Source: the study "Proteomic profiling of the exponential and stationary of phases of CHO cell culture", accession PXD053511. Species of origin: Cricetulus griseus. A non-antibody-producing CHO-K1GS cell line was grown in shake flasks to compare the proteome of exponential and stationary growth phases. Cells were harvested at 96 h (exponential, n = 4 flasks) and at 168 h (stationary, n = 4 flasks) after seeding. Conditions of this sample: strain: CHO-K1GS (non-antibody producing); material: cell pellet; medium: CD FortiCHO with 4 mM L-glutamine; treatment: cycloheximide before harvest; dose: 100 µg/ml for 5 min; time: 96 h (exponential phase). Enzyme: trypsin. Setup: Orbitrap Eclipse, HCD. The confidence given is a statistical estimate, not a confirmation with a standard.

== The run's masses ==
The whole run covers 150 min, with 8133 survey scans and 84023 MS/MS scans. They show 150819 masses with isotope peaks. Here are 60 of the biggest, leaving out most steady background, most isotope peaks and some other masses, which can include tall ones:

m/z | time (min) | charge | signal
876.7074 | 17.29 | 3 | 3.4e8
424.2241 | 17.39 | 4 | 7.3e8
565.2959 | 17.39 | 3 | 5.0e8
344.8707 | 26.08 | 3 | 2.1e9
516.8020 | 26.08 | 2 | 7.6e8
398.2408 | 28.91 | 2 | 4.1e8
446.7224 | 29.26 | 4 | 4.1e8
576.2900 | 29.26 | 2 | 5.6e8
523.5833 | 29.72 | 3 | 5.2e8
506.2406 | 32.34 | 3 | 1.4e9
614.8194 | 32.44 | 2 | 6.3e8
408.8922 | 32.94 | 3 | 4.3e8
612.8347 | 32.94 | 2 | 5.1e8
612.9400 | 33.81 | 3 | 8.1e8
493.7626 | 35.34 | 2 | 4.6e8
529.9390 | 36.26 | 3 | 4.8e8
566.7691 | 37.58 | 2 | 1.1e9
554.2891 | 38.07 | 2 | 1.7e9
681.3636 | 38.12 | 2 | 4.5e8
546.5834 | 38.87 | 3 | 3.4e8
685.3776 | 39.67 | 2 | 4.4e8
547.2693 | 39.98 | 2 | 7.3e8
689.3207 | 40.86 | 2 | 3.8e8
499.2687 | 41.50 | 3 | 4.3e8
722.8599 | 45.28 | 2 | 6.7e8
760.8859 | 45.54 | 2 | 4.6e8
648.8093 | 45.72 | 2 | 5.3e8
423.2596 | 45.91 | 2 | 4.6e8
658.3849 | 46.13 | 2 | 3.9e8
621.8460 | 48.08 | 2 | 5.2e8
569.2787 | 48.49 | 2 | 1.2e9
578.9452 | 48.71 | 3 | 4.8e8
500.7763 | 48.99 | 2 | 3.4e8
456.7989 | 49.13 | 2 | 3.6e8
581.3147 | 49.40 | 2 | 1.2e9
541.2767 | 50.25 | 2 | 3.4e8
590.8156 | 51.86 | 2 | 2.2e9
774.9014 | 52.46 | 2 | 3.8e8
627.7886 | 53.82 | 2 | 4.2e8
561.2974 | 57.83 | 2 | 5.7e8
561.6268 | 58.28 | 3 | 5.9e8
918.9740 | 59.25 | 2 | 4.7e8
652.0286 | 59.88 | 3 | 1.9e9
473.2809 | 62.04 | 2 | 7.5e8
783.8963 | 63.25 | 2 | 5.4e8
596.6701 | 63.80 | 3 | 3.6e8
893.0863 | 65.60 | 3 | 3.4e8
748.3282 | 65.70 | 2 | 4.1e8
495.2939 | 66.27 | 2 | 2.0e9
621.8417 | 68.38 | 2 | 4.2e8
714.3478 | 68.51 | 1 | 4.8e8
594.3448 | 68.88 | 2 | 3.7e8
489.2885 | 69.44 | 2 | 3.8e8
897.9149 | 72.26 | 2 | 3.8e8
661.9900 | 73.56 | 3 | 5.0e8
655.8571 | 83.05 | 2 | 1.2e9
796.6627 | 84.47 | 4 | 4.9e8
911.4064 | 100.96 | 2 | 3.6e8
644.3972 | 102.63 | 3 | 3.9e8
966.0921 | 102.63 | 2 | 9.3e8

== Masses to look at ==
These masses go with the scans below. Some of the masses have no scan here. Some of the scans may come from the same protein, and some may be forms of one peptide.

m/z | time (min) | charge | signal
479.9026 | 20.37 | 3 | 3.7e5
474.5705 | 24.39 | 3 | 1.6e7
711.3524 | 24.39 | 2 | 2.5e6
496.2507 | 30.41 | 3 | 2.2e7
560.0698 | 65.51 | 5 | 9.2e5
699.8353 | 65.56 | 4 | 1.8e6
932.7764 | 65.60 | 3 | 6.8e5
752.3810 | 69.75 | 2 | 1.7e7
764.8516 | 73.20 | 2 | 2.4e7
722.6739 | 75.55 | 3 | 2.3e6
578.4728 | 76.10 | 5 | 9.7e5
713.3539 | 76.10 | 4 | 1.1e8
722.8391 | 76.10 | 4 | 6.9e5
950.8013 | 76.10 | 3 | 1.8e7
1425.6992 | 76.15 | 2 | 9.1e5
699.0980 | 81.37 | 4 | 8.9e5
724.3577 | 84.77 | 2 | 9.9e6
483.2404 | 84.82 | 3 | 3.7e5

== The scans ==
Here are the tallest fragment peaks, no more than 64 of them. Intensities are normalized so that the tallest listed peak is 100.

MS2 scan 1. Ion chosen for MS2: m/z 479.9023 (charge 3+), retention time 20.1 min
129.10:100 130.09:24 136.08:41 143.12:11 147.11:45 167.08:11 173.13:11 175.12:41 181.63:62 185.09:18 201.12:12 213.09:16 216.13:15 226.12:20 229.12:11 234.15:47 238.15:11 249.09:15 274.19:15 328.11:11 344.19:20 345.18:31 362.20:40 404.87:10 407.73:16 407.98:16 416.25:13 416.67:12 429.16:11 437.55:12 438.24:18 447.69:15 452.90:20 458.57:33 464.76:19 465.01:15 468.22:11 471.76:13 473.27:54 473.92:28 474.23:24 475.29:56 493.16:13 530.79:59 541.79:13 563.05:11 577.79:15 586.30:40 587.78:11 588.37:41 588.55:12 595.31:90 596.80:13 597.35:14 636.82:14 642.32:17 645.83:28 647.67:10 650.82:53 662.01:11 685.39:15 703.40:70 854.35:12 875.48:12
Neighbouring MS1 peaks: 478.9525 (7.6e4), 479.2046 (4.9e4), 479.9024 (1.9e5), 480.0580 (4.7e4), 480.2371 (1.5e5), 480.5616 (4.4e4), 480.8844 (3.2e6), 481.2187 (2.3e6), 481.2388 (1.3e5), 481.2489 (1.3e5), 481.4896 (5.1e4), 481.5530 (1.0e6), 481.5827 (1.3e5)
Proposed sequence: M[+15.9949]TEDNKDLIQSK [confident, 99%]
What each peak is:
y1: 147.11
y2: 234.15
y3: 362.20
y4: 475.29
y4++: 238.15
y5: 588.37
y6: 703.40
y7++: 416.25
y8++: 473.27
y9++: 530.79
y10++: 595.31
y11++: 645.83
b2: 249.09
b4: 493.16
y1-H2O: 129.10
y1-NH3: 130.09
y2-H2O: 216.13
y3-H2O: 344.19
y3-NH3: 345.18
y6-H2O: 685.39
y8-NH3++: 464.76
y10-H2O++: 586.30
y11-H2O++: 636.82
b2-CH4SO: 185.09
b4-CH4SO: 429.16
precursor-CH4SO+++: 458.57
precursor-NH3+++: 474.23
internal DL-CO: 201.12
internal DL: 229.12

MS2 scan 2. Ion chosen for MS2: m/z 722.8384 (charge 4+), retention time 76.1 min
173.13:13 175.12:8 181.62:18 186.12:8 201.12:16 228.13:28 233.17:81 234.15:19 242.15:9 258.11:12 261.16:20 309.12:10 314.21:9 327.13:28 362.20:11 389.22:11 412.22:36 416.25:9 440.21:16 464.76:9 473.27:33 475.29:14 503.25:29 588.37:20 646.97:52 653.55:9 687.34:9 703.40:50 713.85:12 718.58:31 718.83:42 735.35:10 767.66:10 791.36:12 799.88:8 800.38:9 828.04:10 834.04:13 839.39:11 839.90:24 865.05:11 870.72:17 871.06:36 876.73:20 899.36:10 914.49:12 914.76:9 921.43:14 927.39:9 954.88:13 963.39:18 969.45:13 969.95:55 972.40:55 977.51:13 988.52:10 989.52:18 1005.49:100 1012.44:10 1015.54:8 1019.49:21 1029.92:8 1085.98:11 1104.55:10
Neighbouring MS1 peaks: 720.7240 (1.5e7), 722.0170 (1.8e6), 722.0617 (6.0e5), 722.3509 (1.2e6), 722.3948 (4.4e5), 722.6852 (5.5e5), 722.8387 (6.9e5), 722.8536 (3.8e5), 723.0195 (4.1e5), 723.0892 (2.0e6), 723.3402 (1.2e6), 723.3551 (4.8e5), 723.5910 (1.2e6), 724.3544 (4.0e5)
Relative to scan 1, this peptide measures about 1450.64 Da heavier. The peaks in common include scan 1's y2, y3, y4, y5, y6, y7++ and y8++.
Proposed sequence: FIQESIFGIC[+57.0215]PHMTEDNKDLIQSK with a calcium ion in place of two protons (+37.947 Da); the site is not settled [probable, 90%]
What each peak is:
y2: 234.15
y3: 362.20
y4: 475.29
y5: 588.37
y6: 703.40
y7++: 416.25
y8++: 473.27
y15++: 927.39
y17++: 1012.44
y18++: 1085.98
y21+++: 834.04
y22+++: 876.73
b2: 261.16
b3: 389.22
b16++: 972.40
b19+++: 767.66
y8-NH3++: 464.76
b16-H2O++: 963.39
a2: 233.17
precursor-NH3++++: 718.58
precursor-NH3++++ isotope: 718.83

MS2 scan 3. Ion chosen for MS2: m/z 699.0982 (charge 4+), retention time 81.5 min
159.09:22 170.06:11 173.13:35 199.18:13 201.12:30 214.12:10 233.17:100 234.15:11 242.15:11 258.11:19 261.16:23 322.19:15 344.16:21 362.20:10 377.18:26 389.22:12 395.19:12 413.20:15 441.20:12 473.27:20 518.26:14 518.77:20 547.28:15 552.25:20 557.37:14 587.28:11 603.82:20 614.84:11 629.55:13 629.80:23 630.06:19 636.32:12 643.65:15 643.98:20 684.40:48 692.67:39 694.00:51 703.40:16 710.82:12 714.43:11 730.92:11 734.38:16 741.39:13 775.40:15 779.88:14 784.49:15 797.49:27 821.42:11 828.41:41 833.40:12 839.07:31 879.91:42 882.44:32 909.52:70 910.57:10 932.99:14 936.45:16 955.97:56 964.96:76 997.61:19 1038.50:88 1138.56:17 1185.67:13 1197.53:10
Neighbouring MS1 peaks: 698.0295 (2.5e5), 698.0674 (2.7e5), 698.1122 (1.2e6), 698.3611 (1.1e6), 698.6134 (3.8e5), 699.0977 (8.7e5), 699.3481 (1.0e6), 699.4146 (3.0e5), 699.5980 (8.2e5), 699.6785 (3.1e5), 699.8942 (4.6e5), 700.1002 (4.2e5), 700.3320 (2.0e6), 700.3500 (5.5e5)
Relative to scan 2, this peptide measures about 94.96 Da lighter. Recurring here: that scan's b2, b3, y2, y3, y6 and y8++. Shifted by that mass, divided by the ion's charge: scan 2's y15++ to 879.91, y17++ to 964.96, y18++ to 1038.50.
Proposed sequence: FIQESIFGICPHMTEDNKDLIQSK [confident, 99%]
What each peak is:
y2: 234.15
y3: 362.20
y6: 703.40
y8++: 473.27
y13++: 779.88
y14++: 828.41
y15++: 879.91
y16++: 936.45
y17++: 964.96
y17+++: 643.65
y18++: 1038.50
y18+++: 692.67
b2: 261.16
b3: 389.22
b4: 518.26
b10: 1138.56
b5-H2O: 587.28
a2: 233.17
internal SI-CO: 173.13
internal SI: 201.12
internal IQ: 242.15
internal QE: 258.11
y17+++ isotope: 643.98

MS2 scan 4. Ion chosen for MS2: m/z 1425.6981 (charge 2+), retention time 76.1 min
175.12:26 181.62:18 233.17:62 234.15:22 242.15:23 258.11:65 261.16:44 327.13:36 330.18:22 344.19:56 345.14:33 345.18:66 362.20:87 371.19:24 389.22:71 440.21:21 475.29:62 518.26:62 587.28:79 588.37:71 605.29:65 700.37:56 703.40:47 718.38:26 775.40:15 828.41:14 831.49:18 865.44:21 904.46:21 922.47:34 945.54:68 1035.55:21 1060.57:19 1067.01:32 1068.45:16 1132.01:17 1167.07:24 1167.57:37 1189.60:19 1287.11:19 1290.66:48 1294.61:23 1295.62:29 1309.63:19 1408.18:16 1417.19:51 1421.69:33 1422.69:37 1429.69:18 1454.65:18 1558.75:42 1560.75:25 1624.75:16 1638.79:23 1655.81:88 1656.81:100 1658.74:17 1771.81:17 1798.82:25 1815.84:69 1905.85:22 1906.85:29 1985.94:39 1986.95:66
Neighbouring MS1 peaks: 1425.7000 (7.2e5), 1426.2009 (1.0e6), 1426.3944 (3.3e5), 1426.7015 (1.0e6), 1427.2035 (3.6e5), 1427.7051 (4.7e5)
Relative to scan 3, the neutral mass is about 57.02 Da heavier. Shared peaks include scan 3's b2, b3, b4, y2, y3, y6 and y14++. Moved by the same mass, divided by the ion's charge: that scan's y18++ to 1067.01.
Proposed sequence: FIQESIFGIC[+57.0215]PHMTEDNKDLIQSK [confident, 99%]
What each peak is:
y2: 234.15
y3: 362.20
y4: 475.29
y5: 588.37
y6: 703.40
y7: 831.49
y8: 945.54
y9: 1060.57
y10: 1189.60
y11: 1290.66
y12: 1421.69
y13: 1558.75
y14: 1655.81
y14++: 828.41
y15: 1815.84
y17: 1985.94
y18++: 1067.01
y20++: 1167.07
y22++: 1295.62
b2: 261.16
b3: 389.22
b4: 518.26
b5: 605.29
b6: 718.38
b7: 865.44
b8: 922.47
b9: 1035.55
b12: 1429.69
b13: 1560.75
b16: 1905.85
b19++: 1132.01
y3-H2O: 344.19
y3-NH3: 345.18
y14-NH3: 1638.79
y15-NH3: 1798.82
y22-NH3++: 1287.11
b5-H2O: 587.28
b6-H2O: 700.37
b8-H2O: 904.46
a2: 233.17
precursor-NH3++: 1417.19
internal IQ: 242.15
internal QE: 258.11
internal QES-H2O: 327.13
internal QES: 345.14
internal IQE: 371.19
y20++ isotope: 1167.57
y12 isotope: 1422.69
y14 isotope: 1656.81
b16 isotope: 1906.85
y17 isotope: 1986.95

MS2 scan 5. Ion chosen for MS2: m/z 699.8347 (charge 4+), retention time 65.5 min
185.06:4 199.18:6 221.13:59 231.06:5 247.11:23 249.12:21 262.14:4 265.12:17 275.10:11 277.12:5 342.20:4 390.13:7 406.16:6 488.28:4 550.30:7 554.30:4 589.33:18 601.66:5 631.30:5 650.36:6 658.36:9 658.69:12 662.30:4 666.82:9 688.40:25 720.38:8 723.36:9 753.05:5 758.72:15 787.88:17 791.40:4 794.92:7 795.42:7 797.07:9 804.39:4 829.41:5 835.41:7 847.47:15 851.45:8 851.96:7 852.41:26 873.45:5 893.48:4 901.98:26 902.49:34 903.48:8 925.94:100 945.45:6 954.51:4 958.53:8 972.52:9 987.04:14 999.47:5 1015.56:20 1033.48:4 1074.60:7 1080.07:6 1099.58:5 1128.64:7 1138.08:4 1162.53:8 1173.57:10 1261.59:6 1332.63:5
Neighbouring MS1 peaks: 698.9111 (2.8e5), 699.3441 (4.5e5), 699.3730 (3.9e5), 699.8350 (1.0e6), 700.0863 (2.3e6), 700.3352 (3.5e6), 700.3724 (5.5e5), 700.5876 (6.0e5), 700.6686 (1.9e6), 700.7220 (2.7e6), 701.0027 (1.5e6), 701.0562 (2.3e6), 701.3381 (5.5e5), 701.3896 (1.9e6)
Proposed sequence: EYDDN[+0.9840]GEGITLFRPSHLANKFEDK [probable, 85%]
What each peak is:
y2: 262.14
y13++: 794.92
y15++: 901.98
y15+++: 601.66
y16++: 958.53
y17++: 987.04
y17+++: 658.36
y19++: 1080.07
y19+++: 720.38
y20+++: 758.72
y21+++: 797.07
y22+++: 835.41
y15-NH3++: 893.48
b2-H2O: 275.10
b3-H2O: 390.13
a2: 265.12
y17+++ isotope: 658.69
y13++ isotope: 795.42
y15++ isotope: 902.49

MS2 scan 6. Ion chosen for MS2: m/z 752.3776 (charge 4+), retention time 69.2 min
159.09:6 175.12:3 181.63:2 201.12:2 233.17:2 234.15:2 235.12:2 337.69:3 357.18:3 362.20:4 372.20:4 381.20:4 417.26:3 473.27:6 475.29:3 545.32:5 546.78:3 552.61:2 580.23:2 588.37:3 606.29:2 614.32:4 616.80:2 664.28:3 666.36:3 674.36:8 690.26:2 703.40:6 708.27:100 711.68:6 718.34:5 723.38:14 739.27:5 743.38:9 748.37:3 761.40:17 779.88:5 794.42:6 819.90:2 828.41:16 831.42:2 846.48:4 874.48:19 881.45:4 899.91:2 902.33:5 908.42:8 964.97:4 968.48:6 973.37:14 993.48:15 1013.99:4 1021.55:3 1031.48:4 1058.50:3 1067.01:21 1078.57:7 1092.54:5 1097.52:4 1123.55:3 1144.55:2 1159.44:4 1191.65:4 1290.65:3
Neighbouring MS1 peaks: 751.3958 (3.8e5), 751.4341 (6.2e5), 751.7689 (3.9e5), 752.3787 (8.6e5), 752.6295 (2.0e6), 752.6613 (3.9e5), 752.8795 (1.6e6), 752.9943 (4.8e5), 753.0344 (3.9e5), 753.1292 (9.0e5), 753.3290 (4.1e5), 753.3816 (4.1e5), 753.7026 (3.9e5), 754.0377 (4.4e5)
Relative to scan 4, the neutral mass is about 156.10 Da heavier. Recurring here: scan 4's y2, y3, y4, y5, y6, y11, y14++ and y18++. Moved by the same mass: scan 4's b2 to 417.26 (b3 here), b3 to 545.32 (b4 here), b4 to 674.36 (b5 here), b5 to 761.40 (b6 here), b6 to 874.48 (b7 here).
Proposed sequence: RFIQESIFGIC[+57.0215]PHMTEDNKDLIQSK [confident, 99%]
What each peak is:
y2: 234.15
y3: 362.20
y4: 475.29
y5: 588.37
y6: 703.40
y8++: 473.27
y11: 1290.65
y13++: 779.88
y14++: 828.41
y14+++: 552.61
y15++: 908.42
y16++: 964.97
y17++: 993.48
y18++: 1067.01
y18+++: 711.68
y19++: 1123.55
b3: 417.26
b4: 545.32
b5: 674.36
b5++: 337.69
b6: 761.40
b6++: 381.20
b7: 874.48
b8: 1021.55
b9: 1078.57
b10: 1191.65
b17++: 1031.48
y14-NH3++: 819.90
y15-NH3++: 899.91
y18-NH3++: 1058.50
b6-H2O: 743.38
b6-H2O++: 372.20
a7: 846.48
internal SI: 201.12
internal PH: 235.12

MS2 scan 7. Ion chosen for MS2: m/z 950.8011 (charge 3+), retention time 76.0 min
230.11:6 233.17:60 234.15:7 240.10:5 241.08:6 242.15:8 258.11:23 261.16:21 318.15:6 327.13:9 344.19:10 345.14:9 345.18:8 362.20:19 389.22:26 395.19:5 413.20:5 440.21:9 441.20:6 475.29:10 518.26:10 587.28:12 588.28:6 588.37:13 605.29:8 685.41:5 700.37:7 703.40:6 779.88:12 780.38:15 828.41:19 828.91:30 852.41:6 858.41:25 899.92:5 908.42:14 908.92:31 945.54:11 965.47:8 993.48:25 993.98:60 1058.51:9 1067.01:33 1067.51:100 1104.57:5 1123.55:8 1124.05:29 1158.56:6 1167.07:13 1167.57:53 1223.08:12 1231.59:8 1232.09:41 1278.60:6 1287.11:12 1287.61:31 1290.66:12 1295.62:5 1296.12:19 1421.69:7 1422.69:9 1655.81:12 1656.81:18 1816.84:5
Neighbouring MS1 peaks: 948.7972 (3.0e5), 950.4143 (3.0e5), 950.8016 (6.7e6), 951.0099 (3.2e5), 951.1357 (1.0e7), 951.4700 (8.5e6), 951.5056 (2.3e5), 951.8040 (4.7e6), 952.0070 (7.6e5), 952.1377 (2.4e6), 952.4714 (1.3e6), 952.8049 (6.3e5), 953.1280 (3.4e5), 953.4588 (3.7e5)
The same neutral mass as scan 4, in a different charge state and at about the same time. The peaks in common include scan 4's y8, y11, y12, y14, y14++, y18++, y20++ and y22++.
Proposed sequence: FIQESIFGIC[+57.0215]PHMTEDNKDLIQSK [confident, 99%]
What each peak is:
y2: 234.15
y3: 362.20
y4: 475.29
y5: 588.37
y6: 703.40
y8: 945.54
y11: 1290.66
y12: 1421.69
y13++: 779.88
y14: 1655.81
y14++: 828.41
y15++: 908.42
y17++: 993.48
y18++: 1067.01
y19++: 1123.55
y20++: 1167.07
y21++: 1231.59
y22++: 1295.62
b2: 261.16
b3: 389.22
b4: 518.26
b5: 605.29
y3-H2O: 344.19
y3-NH3: 345.18
y15-NH3++: 899.92
y18-NH3++: 1058.51
y20-NH3++: 1158.56
y21-NH3++: 1223.08
y22-NH3++: 1287.11
b5-H2O: 587.28
b6-H2O: 700.37
a2: 233.17
internal QE-CO: 230.11
internal QE-H2O: 240.10
internal IQ: 242.15
internal QE: 258.11
internal QES-H2O: 327.13
internal QES: 345.14
y13++ isotope: 780.38
y14++ isotope: 828.91
y15++ isotope: 908.92
y22-NH3++ isotope: 1287.61
y12 isotope: 1422.69
y14 isotope: 1656.81

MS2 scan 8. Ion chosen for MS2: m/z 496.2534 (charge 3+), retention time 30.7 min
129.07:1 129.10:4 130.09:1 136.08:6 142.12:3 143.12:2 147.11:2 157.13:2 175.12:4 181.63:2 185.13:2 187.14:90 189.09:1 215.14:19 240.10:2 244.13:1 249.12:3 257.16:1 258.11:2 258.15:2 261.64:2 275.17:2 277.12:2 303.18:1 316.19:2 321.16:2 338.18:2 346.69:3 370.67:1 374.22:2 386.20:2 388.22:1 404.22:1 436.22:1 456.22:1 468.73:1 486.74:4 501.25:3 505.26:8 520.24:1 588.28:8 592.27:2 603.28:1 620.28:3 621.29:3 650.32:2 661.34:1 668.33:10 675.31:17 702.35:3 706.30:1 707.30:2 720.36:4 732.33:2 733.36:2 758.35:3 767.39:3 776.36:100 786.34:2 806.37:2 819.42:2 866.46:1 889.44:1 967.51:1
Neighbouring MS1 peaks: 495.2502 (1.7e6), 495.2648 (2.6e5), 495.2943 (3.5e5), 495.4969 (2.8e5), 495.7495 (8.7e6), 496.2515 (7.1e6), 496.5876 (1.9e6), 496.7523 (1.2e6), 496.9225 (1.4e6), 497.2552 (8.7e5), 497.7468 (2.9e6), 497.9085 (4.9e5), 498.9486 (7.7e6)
Proposed sequence: FEDKTVVYTEQK [confident, 99%]
What each peak is:
y1: 147.11
y2: 275.17
y3: 404.22
y4: 505.26
y5: 668.33
y6: 767.39
y7: 866.46
y8: 967.51
b2: 277.12
b4: 520.24
b5: 621.29
b6: 720.36
b7: 819.42
y1-H2O: 129.10
y1-NH3: 130.09
y2-H2O: 257.16
y2-NH3: 258.15
y3-H2O: 386.20
y4-H2O++: 244.13
y5-H2O: 650.32
y11-H2O++: 661.34
b5-H2O: 603.28
b6-H2O: 702.35
a2: 249.12
immonium Y: 136.08
Likely interfering peptide: TITSSYYR, charge 2, m/z 495.75; its peaks: y1 175.12, b2 215.14, b3 316.19, y2 338.18, y3 501.25, y4 588.28, y5 675.31, y6 776.36, y7 889.44

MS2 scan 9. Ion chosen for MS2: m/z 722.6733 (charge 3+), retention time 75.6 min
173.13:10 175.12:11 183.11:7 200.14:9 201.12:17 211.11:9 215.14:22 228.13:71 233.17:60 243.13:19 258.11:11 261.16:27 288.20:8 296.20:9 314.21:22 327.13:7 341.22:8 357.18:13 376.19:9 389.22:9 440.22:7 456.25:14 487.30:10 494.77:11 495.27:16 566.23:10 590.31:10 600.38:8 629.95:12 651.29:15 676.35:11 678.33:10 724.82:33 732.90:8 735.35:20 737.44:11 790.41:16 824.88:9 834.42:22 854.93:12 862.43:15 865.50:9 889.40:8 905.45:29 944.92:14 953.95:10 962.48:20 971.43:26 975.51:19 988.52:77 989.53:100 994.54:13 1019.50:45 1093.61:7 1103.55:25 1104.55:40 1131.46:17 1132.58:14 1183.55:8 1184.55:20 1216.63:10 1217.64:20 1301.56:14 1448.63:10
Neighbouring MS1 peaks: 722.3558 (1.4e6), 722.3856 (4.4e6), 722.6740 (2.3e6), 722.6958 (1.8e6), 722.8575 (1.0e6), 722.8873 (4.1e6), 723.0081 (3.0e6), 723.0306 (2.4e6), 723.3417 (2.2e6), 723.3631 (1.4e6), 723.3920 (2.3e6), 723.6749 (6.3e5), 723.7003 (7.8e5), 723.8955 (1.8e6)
Compared with scan 3, this peptide measures about 627.37 Da lighter. Recurring here: that scan's b2 and b3. Moved by the same mass, divided by the ion's charge: scan 3's y15++ to 566.23 (y9++ here), y17++ to 651.29 (y11++ here), y18++ to 724.82 (y12++ here).
Proposed sequence: FIQESIFGIC[+57.0215]PHMTEDNK [probable, 90%]
What each peak is:
y3: 376.19
y8: 971.43
y9: 1131.46
y9++: 566.23
y11: 1301.56
y11++: 651.29
y12: 1448.63
y12++: 724.82
y14++: 824.88
y15++: 889.40
b2: 261.16
b3: 389.22
b16-NH3++: 944.92
a2: 233.17
Likely interfering peptide: LENTEDIEEVEQHIQAIR, charge 3, m/z 722.70; its peaks: y1 175.12, b2 243.13, y2 288.20, b3 357.18, y4 487.30, y5 600.38, y6 737.44, y7 865.50, y8 994.54, y9 1093.61

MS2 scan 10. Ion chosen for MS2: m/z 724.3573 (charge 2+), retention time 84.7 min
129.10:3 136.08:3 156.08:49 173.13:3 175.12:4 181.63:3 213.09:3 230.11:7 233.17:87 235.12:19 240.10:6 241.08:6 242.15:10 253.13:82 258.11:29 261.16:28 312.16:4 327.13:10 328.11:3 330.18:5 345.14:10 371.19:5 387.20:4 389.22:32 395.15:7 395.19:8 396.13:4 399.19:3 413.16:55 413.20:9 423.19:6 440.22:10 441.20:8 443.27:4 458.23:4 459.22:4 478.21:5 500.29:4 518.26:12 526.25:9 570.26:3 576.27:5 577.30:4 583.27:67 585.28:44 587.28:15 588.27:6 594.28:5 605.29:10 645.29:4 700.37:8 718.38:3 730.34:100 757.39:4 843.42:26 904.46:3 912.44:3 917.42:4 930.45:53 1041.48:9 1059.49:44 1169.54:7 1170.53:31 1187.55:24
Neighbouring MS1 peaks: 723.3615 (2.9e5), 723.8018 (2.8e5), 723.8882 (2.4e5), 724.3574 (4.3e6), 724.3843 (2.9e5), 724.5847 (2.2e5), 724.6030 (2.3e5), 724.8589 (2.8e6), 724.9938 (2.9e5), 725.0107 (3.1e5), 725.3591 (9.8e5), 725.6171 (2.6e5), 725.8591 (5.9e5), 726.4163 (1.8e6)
Relative to scan 9, the neutral mass is about 718.30 Da lighter. The peaks in common include that scan's b2 and b3. Moved by the same mass: that scan's y8 to 253.13 (y2 here), y9 to 413.16 (y3 here), y11 to 583.27 (y5 here), y12 to 730.34 (y6 here).
Proposed sequence: FIQESIFGIC[+57.0215]PH [confident, 99%]
What each peak is:
y1: 156.08
y2: 253.13
y3: 413.16
y4: 526.25
y5: 583.27
y6: 730.34
y7: 843.42
y8: 930.45
y9: 1059.49
y10: 1187.55
y10++: 594.28
b2: 261.16
b3: 389.22
b4: 518.26
b5: 605.29
b6: 718.38
y2-H2O: 235.12
y3-H2O: 395.15
y8-H2O: 912.44
y9-H2O: 1041.48
y10-H2O: 1169.54
y10-NH3: 1170.53
y10-H2O++: 585.28
b5-H2O: 587.28
b5-NH3: 588.27
b6-H2O: 700.37
b8-H2O: 904.46
a2: 233.17
a5: 577.30
internal QE-CO: 230.11
internal QE-H2O: 240.10
internal IQ: 242.15
internal QE: 258.11
internal QES-H2O: 327.13
internal QES: 345.14
internal IQE: 371.19
internal IQES: 458.23
internal FGIC[+57.0215]: 478.21

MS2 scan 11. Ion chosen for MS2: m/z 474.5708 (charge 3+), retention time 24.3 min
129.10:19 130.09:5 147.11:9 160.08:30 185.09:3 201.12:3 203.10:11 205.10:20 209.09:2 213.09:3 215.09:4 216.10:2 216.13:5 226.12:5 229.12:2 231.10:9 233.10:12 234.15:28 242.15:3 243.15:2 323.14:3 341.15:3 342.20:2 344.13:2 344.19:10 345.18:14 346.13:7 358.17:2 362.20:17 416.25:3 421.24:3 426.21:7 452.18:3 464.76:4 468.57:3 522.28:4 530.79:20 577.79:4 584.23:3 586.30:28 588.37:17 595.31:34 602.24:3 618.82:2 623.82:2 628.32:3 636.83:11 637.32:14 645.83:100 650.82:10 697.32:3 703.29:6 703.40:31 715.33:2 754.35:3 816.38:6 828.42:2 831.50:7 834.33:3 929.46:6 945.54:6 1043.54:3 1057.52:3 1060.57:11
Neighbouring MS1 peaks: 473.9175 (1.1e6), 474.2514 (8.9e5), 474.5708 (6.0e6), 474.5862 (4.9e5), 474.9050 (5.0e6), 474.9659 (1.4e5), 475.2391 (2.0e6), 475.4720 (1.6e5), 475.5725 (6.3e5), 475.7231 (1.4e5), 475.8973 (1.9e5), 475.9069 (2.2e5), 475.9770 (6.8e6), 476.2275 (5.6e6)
Relative to scan 1, the neutral mass is about 15.99 Da lighter. Shared peaks include scan 1's y2, y3, y5, y6, y7++, y9++, y10++ and y11++. Shifted by that mass: that scan's b2 to 233.10.
Proposed sequence: MTEDNKDLIQSK [confident, 99%]
What each peak is:
y1: 147.11
y2: 234.15
y3: 362.20
y5: 588.37
y6: 703.40
y7: 831.50
y7++: 416.25
y8: 945.54
y9: 1060.57
y9++: 530.79
y10++: 595.31
y11++: 645.83
b2: 233.10
b7: 834.33
y1-H2O: 129.10
y1-NH3: 130.09
y2-H2O: 216.13
y3-H2O: 344.19
y3-NH3: 345.18
y8-NH3++: 464.76
y9-NH3: 1043.54
y9-NH3++: 522.28
y10-H2O++: 586.30
y11-H2O++: 636.83
y11-NH3++: 637.32
b2-H2O: 215.09
b3-H2O: 344.13
a2: 205.10
precursor-H2O+++: 468.57
internal DL-CO: 201.12
internal TE-CO: 203.10
internal TE-H2O: 213.09
internal QS: 216.10
internal DL: 229.12
internal TE: 231.10
internal IQ: 242.15
internal NK: 243.15
internal DLI: 342.20
internal TED: 346.13
internal DNK: 358.17

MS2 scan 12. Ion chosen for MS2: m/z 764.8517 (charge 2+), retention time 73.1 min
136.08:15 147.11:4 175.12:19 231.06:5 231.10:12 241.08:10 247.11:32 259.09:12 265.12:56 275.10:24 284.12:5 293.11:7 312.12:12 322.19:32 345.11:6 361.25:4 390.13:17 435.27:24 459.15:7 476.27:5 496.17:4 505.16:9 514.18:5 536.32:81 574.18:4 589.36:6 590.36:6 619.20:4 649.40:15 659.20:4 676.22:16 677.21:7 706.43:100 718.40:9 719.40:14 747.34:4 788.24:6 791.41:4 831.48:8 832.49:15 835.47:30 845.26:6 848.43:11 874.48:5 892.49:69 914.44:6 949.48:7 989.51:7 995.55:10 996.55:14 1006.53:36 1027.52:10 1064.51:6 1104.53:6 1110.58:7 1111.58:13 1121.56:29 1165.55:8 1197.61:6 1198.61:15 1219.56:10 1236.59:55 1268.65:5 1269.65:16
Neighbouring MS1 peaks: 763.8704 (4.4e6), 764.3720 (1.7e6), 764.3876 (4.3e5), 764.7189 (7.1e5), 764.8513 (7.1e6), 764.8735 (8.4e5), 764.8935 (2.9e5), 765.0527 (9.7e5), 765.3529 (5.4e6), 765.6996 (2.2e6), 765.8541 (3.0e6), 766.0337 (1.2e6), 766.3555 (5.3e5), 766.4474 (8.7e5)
Proposed sequence: EYDDNGEGITLFR [confident, 99%]
What each peak is:
y1: 175.12
y2: 322.19
y3: 435.27
y4: 536.32
y5: 649.40
y6: 706.43
y7: 835.47
y8: 892.49
y9: 1006.53
y10: 1121.56
y11: 1236.59
b2: 293.11
y8-H2O: 874.48
y9-NH3: 989.51
y10-NH3: 1104.53
y11-NH3: 1219.56
b2-H2O: 275.10
b3-H2O: 390.13
b4-H2O: 505.16
b5-H2O: 619.20
b6-H2O: 676.22
b6-NH3: 677.21
a2: 265.12
internal DD: 231.06
internal DDN: 345.11
immonium Y: 136.08

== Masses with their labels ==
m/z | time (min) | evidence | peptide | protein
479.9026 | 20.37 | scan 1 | M[+15.9949]TEDNKDLIQSK | Protein disulfide-isomerase (A0A8C2LPG3)
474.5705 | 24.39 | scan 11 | MTEDNKDLIQSK | Protein disulfide-isomerase (A0A8C2LPG3)
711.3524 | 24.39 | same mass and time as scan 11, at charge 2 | MTEDNKDLIQSK | Protein disulfide-isomerase (A0A8C2LPG3)
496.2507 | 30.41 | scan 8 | FEDKTVVYTEQK | Protein disulfide-isomerase (A0A8C2LPG3)
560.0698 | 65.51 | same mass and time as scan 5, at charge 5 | EYDDN[+0.9840]GEGITLFRPSHLANKFEDK | Protein disulfide-isomerase (A0A8C2LPG3)
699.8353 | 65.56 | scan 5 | EYDDN[+0.9840]GEGITLFRPSHLANKFEDK | Protein disulfide-isomerase (A0A8C2LPG3)
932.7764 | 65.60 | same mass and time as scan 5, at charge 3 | EYDDN[+0.9840]GEGITLFRPSHLANKFEDK | Protein disulfide-isomerase (A0A8C2LPG3)
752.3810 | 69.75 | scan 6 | RFIQESIFGIC[+57.0215]PHMTEDNKDLIQSK | Protein disulfide-isomerase (A0A8C2LPG3)
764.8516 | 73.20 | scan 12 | EYDDNGEGITLFR | Protein disulfide-isomerase (A0A8C2LPG3)
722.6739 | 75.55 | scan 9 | FIQESIFGIC[+57.0215]PHMTEDNK | Protein disulfide-isomerase (A0A8C2LPG3)
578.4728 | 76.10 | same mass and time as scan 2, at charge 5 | FIQESIFGIC[+57.0215]PHMTEDNKDLIQSK with a calcium ion in place of two protons (+37.947 Da) (unlocalised) | Protein disulfide-isomerase (A0A8C2LPG3)
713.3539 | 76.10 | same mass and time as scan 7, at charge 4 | FIQESIFGIC[+57.0215]PHMTEDNKDLIQSK | Protein disulfide-isomerase (A0A8C2LPG3)
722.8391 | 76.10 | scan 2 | FIQESIFGIC[+57.0215]PHMTEDNKDLIQSK with a calcium ion in place of two protons (+37.947 Da) (unlocalised) | Protein disulfide-isomerase (A0A8C2LPG3)
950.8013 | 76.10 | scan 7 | FIQESIFGIC[+57.0215]PHMTEDNKDLIQSK | Protein disulfide-isomerase (A0A8C2LPG3)
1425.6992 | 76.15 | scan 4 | FIQESIFGIC[+57.0215]PHMTEDNKDLIQSK | Protein disulfide-isomerase (A0A8C2LPG3)
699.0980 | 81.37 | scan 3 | FIQESIFGICPHMTEDNKDLIQSK | Protein disulfide-isomerase (A0A8C2LPG3)
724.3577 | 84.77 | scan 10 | FIQESIFGIC[+57.0215]PH | Protein disulfide-isomerase (A0A8C2LPG3)
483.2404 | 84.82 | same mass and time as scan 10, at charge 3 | FIQESIFGIC[+57.0215]PH | Protein disulfide-isomerase (A0A8C2LPG3)

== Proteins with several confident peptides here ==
- Scans 1, 2, 3, 4, 5, 6, 7, 8, 9, 10, 11 and 12: 8 peptides of Protein disulfide-isomerase (A0A8C2LPG3). These scans cover residues 195-226 and 234-258 of its 505 residues.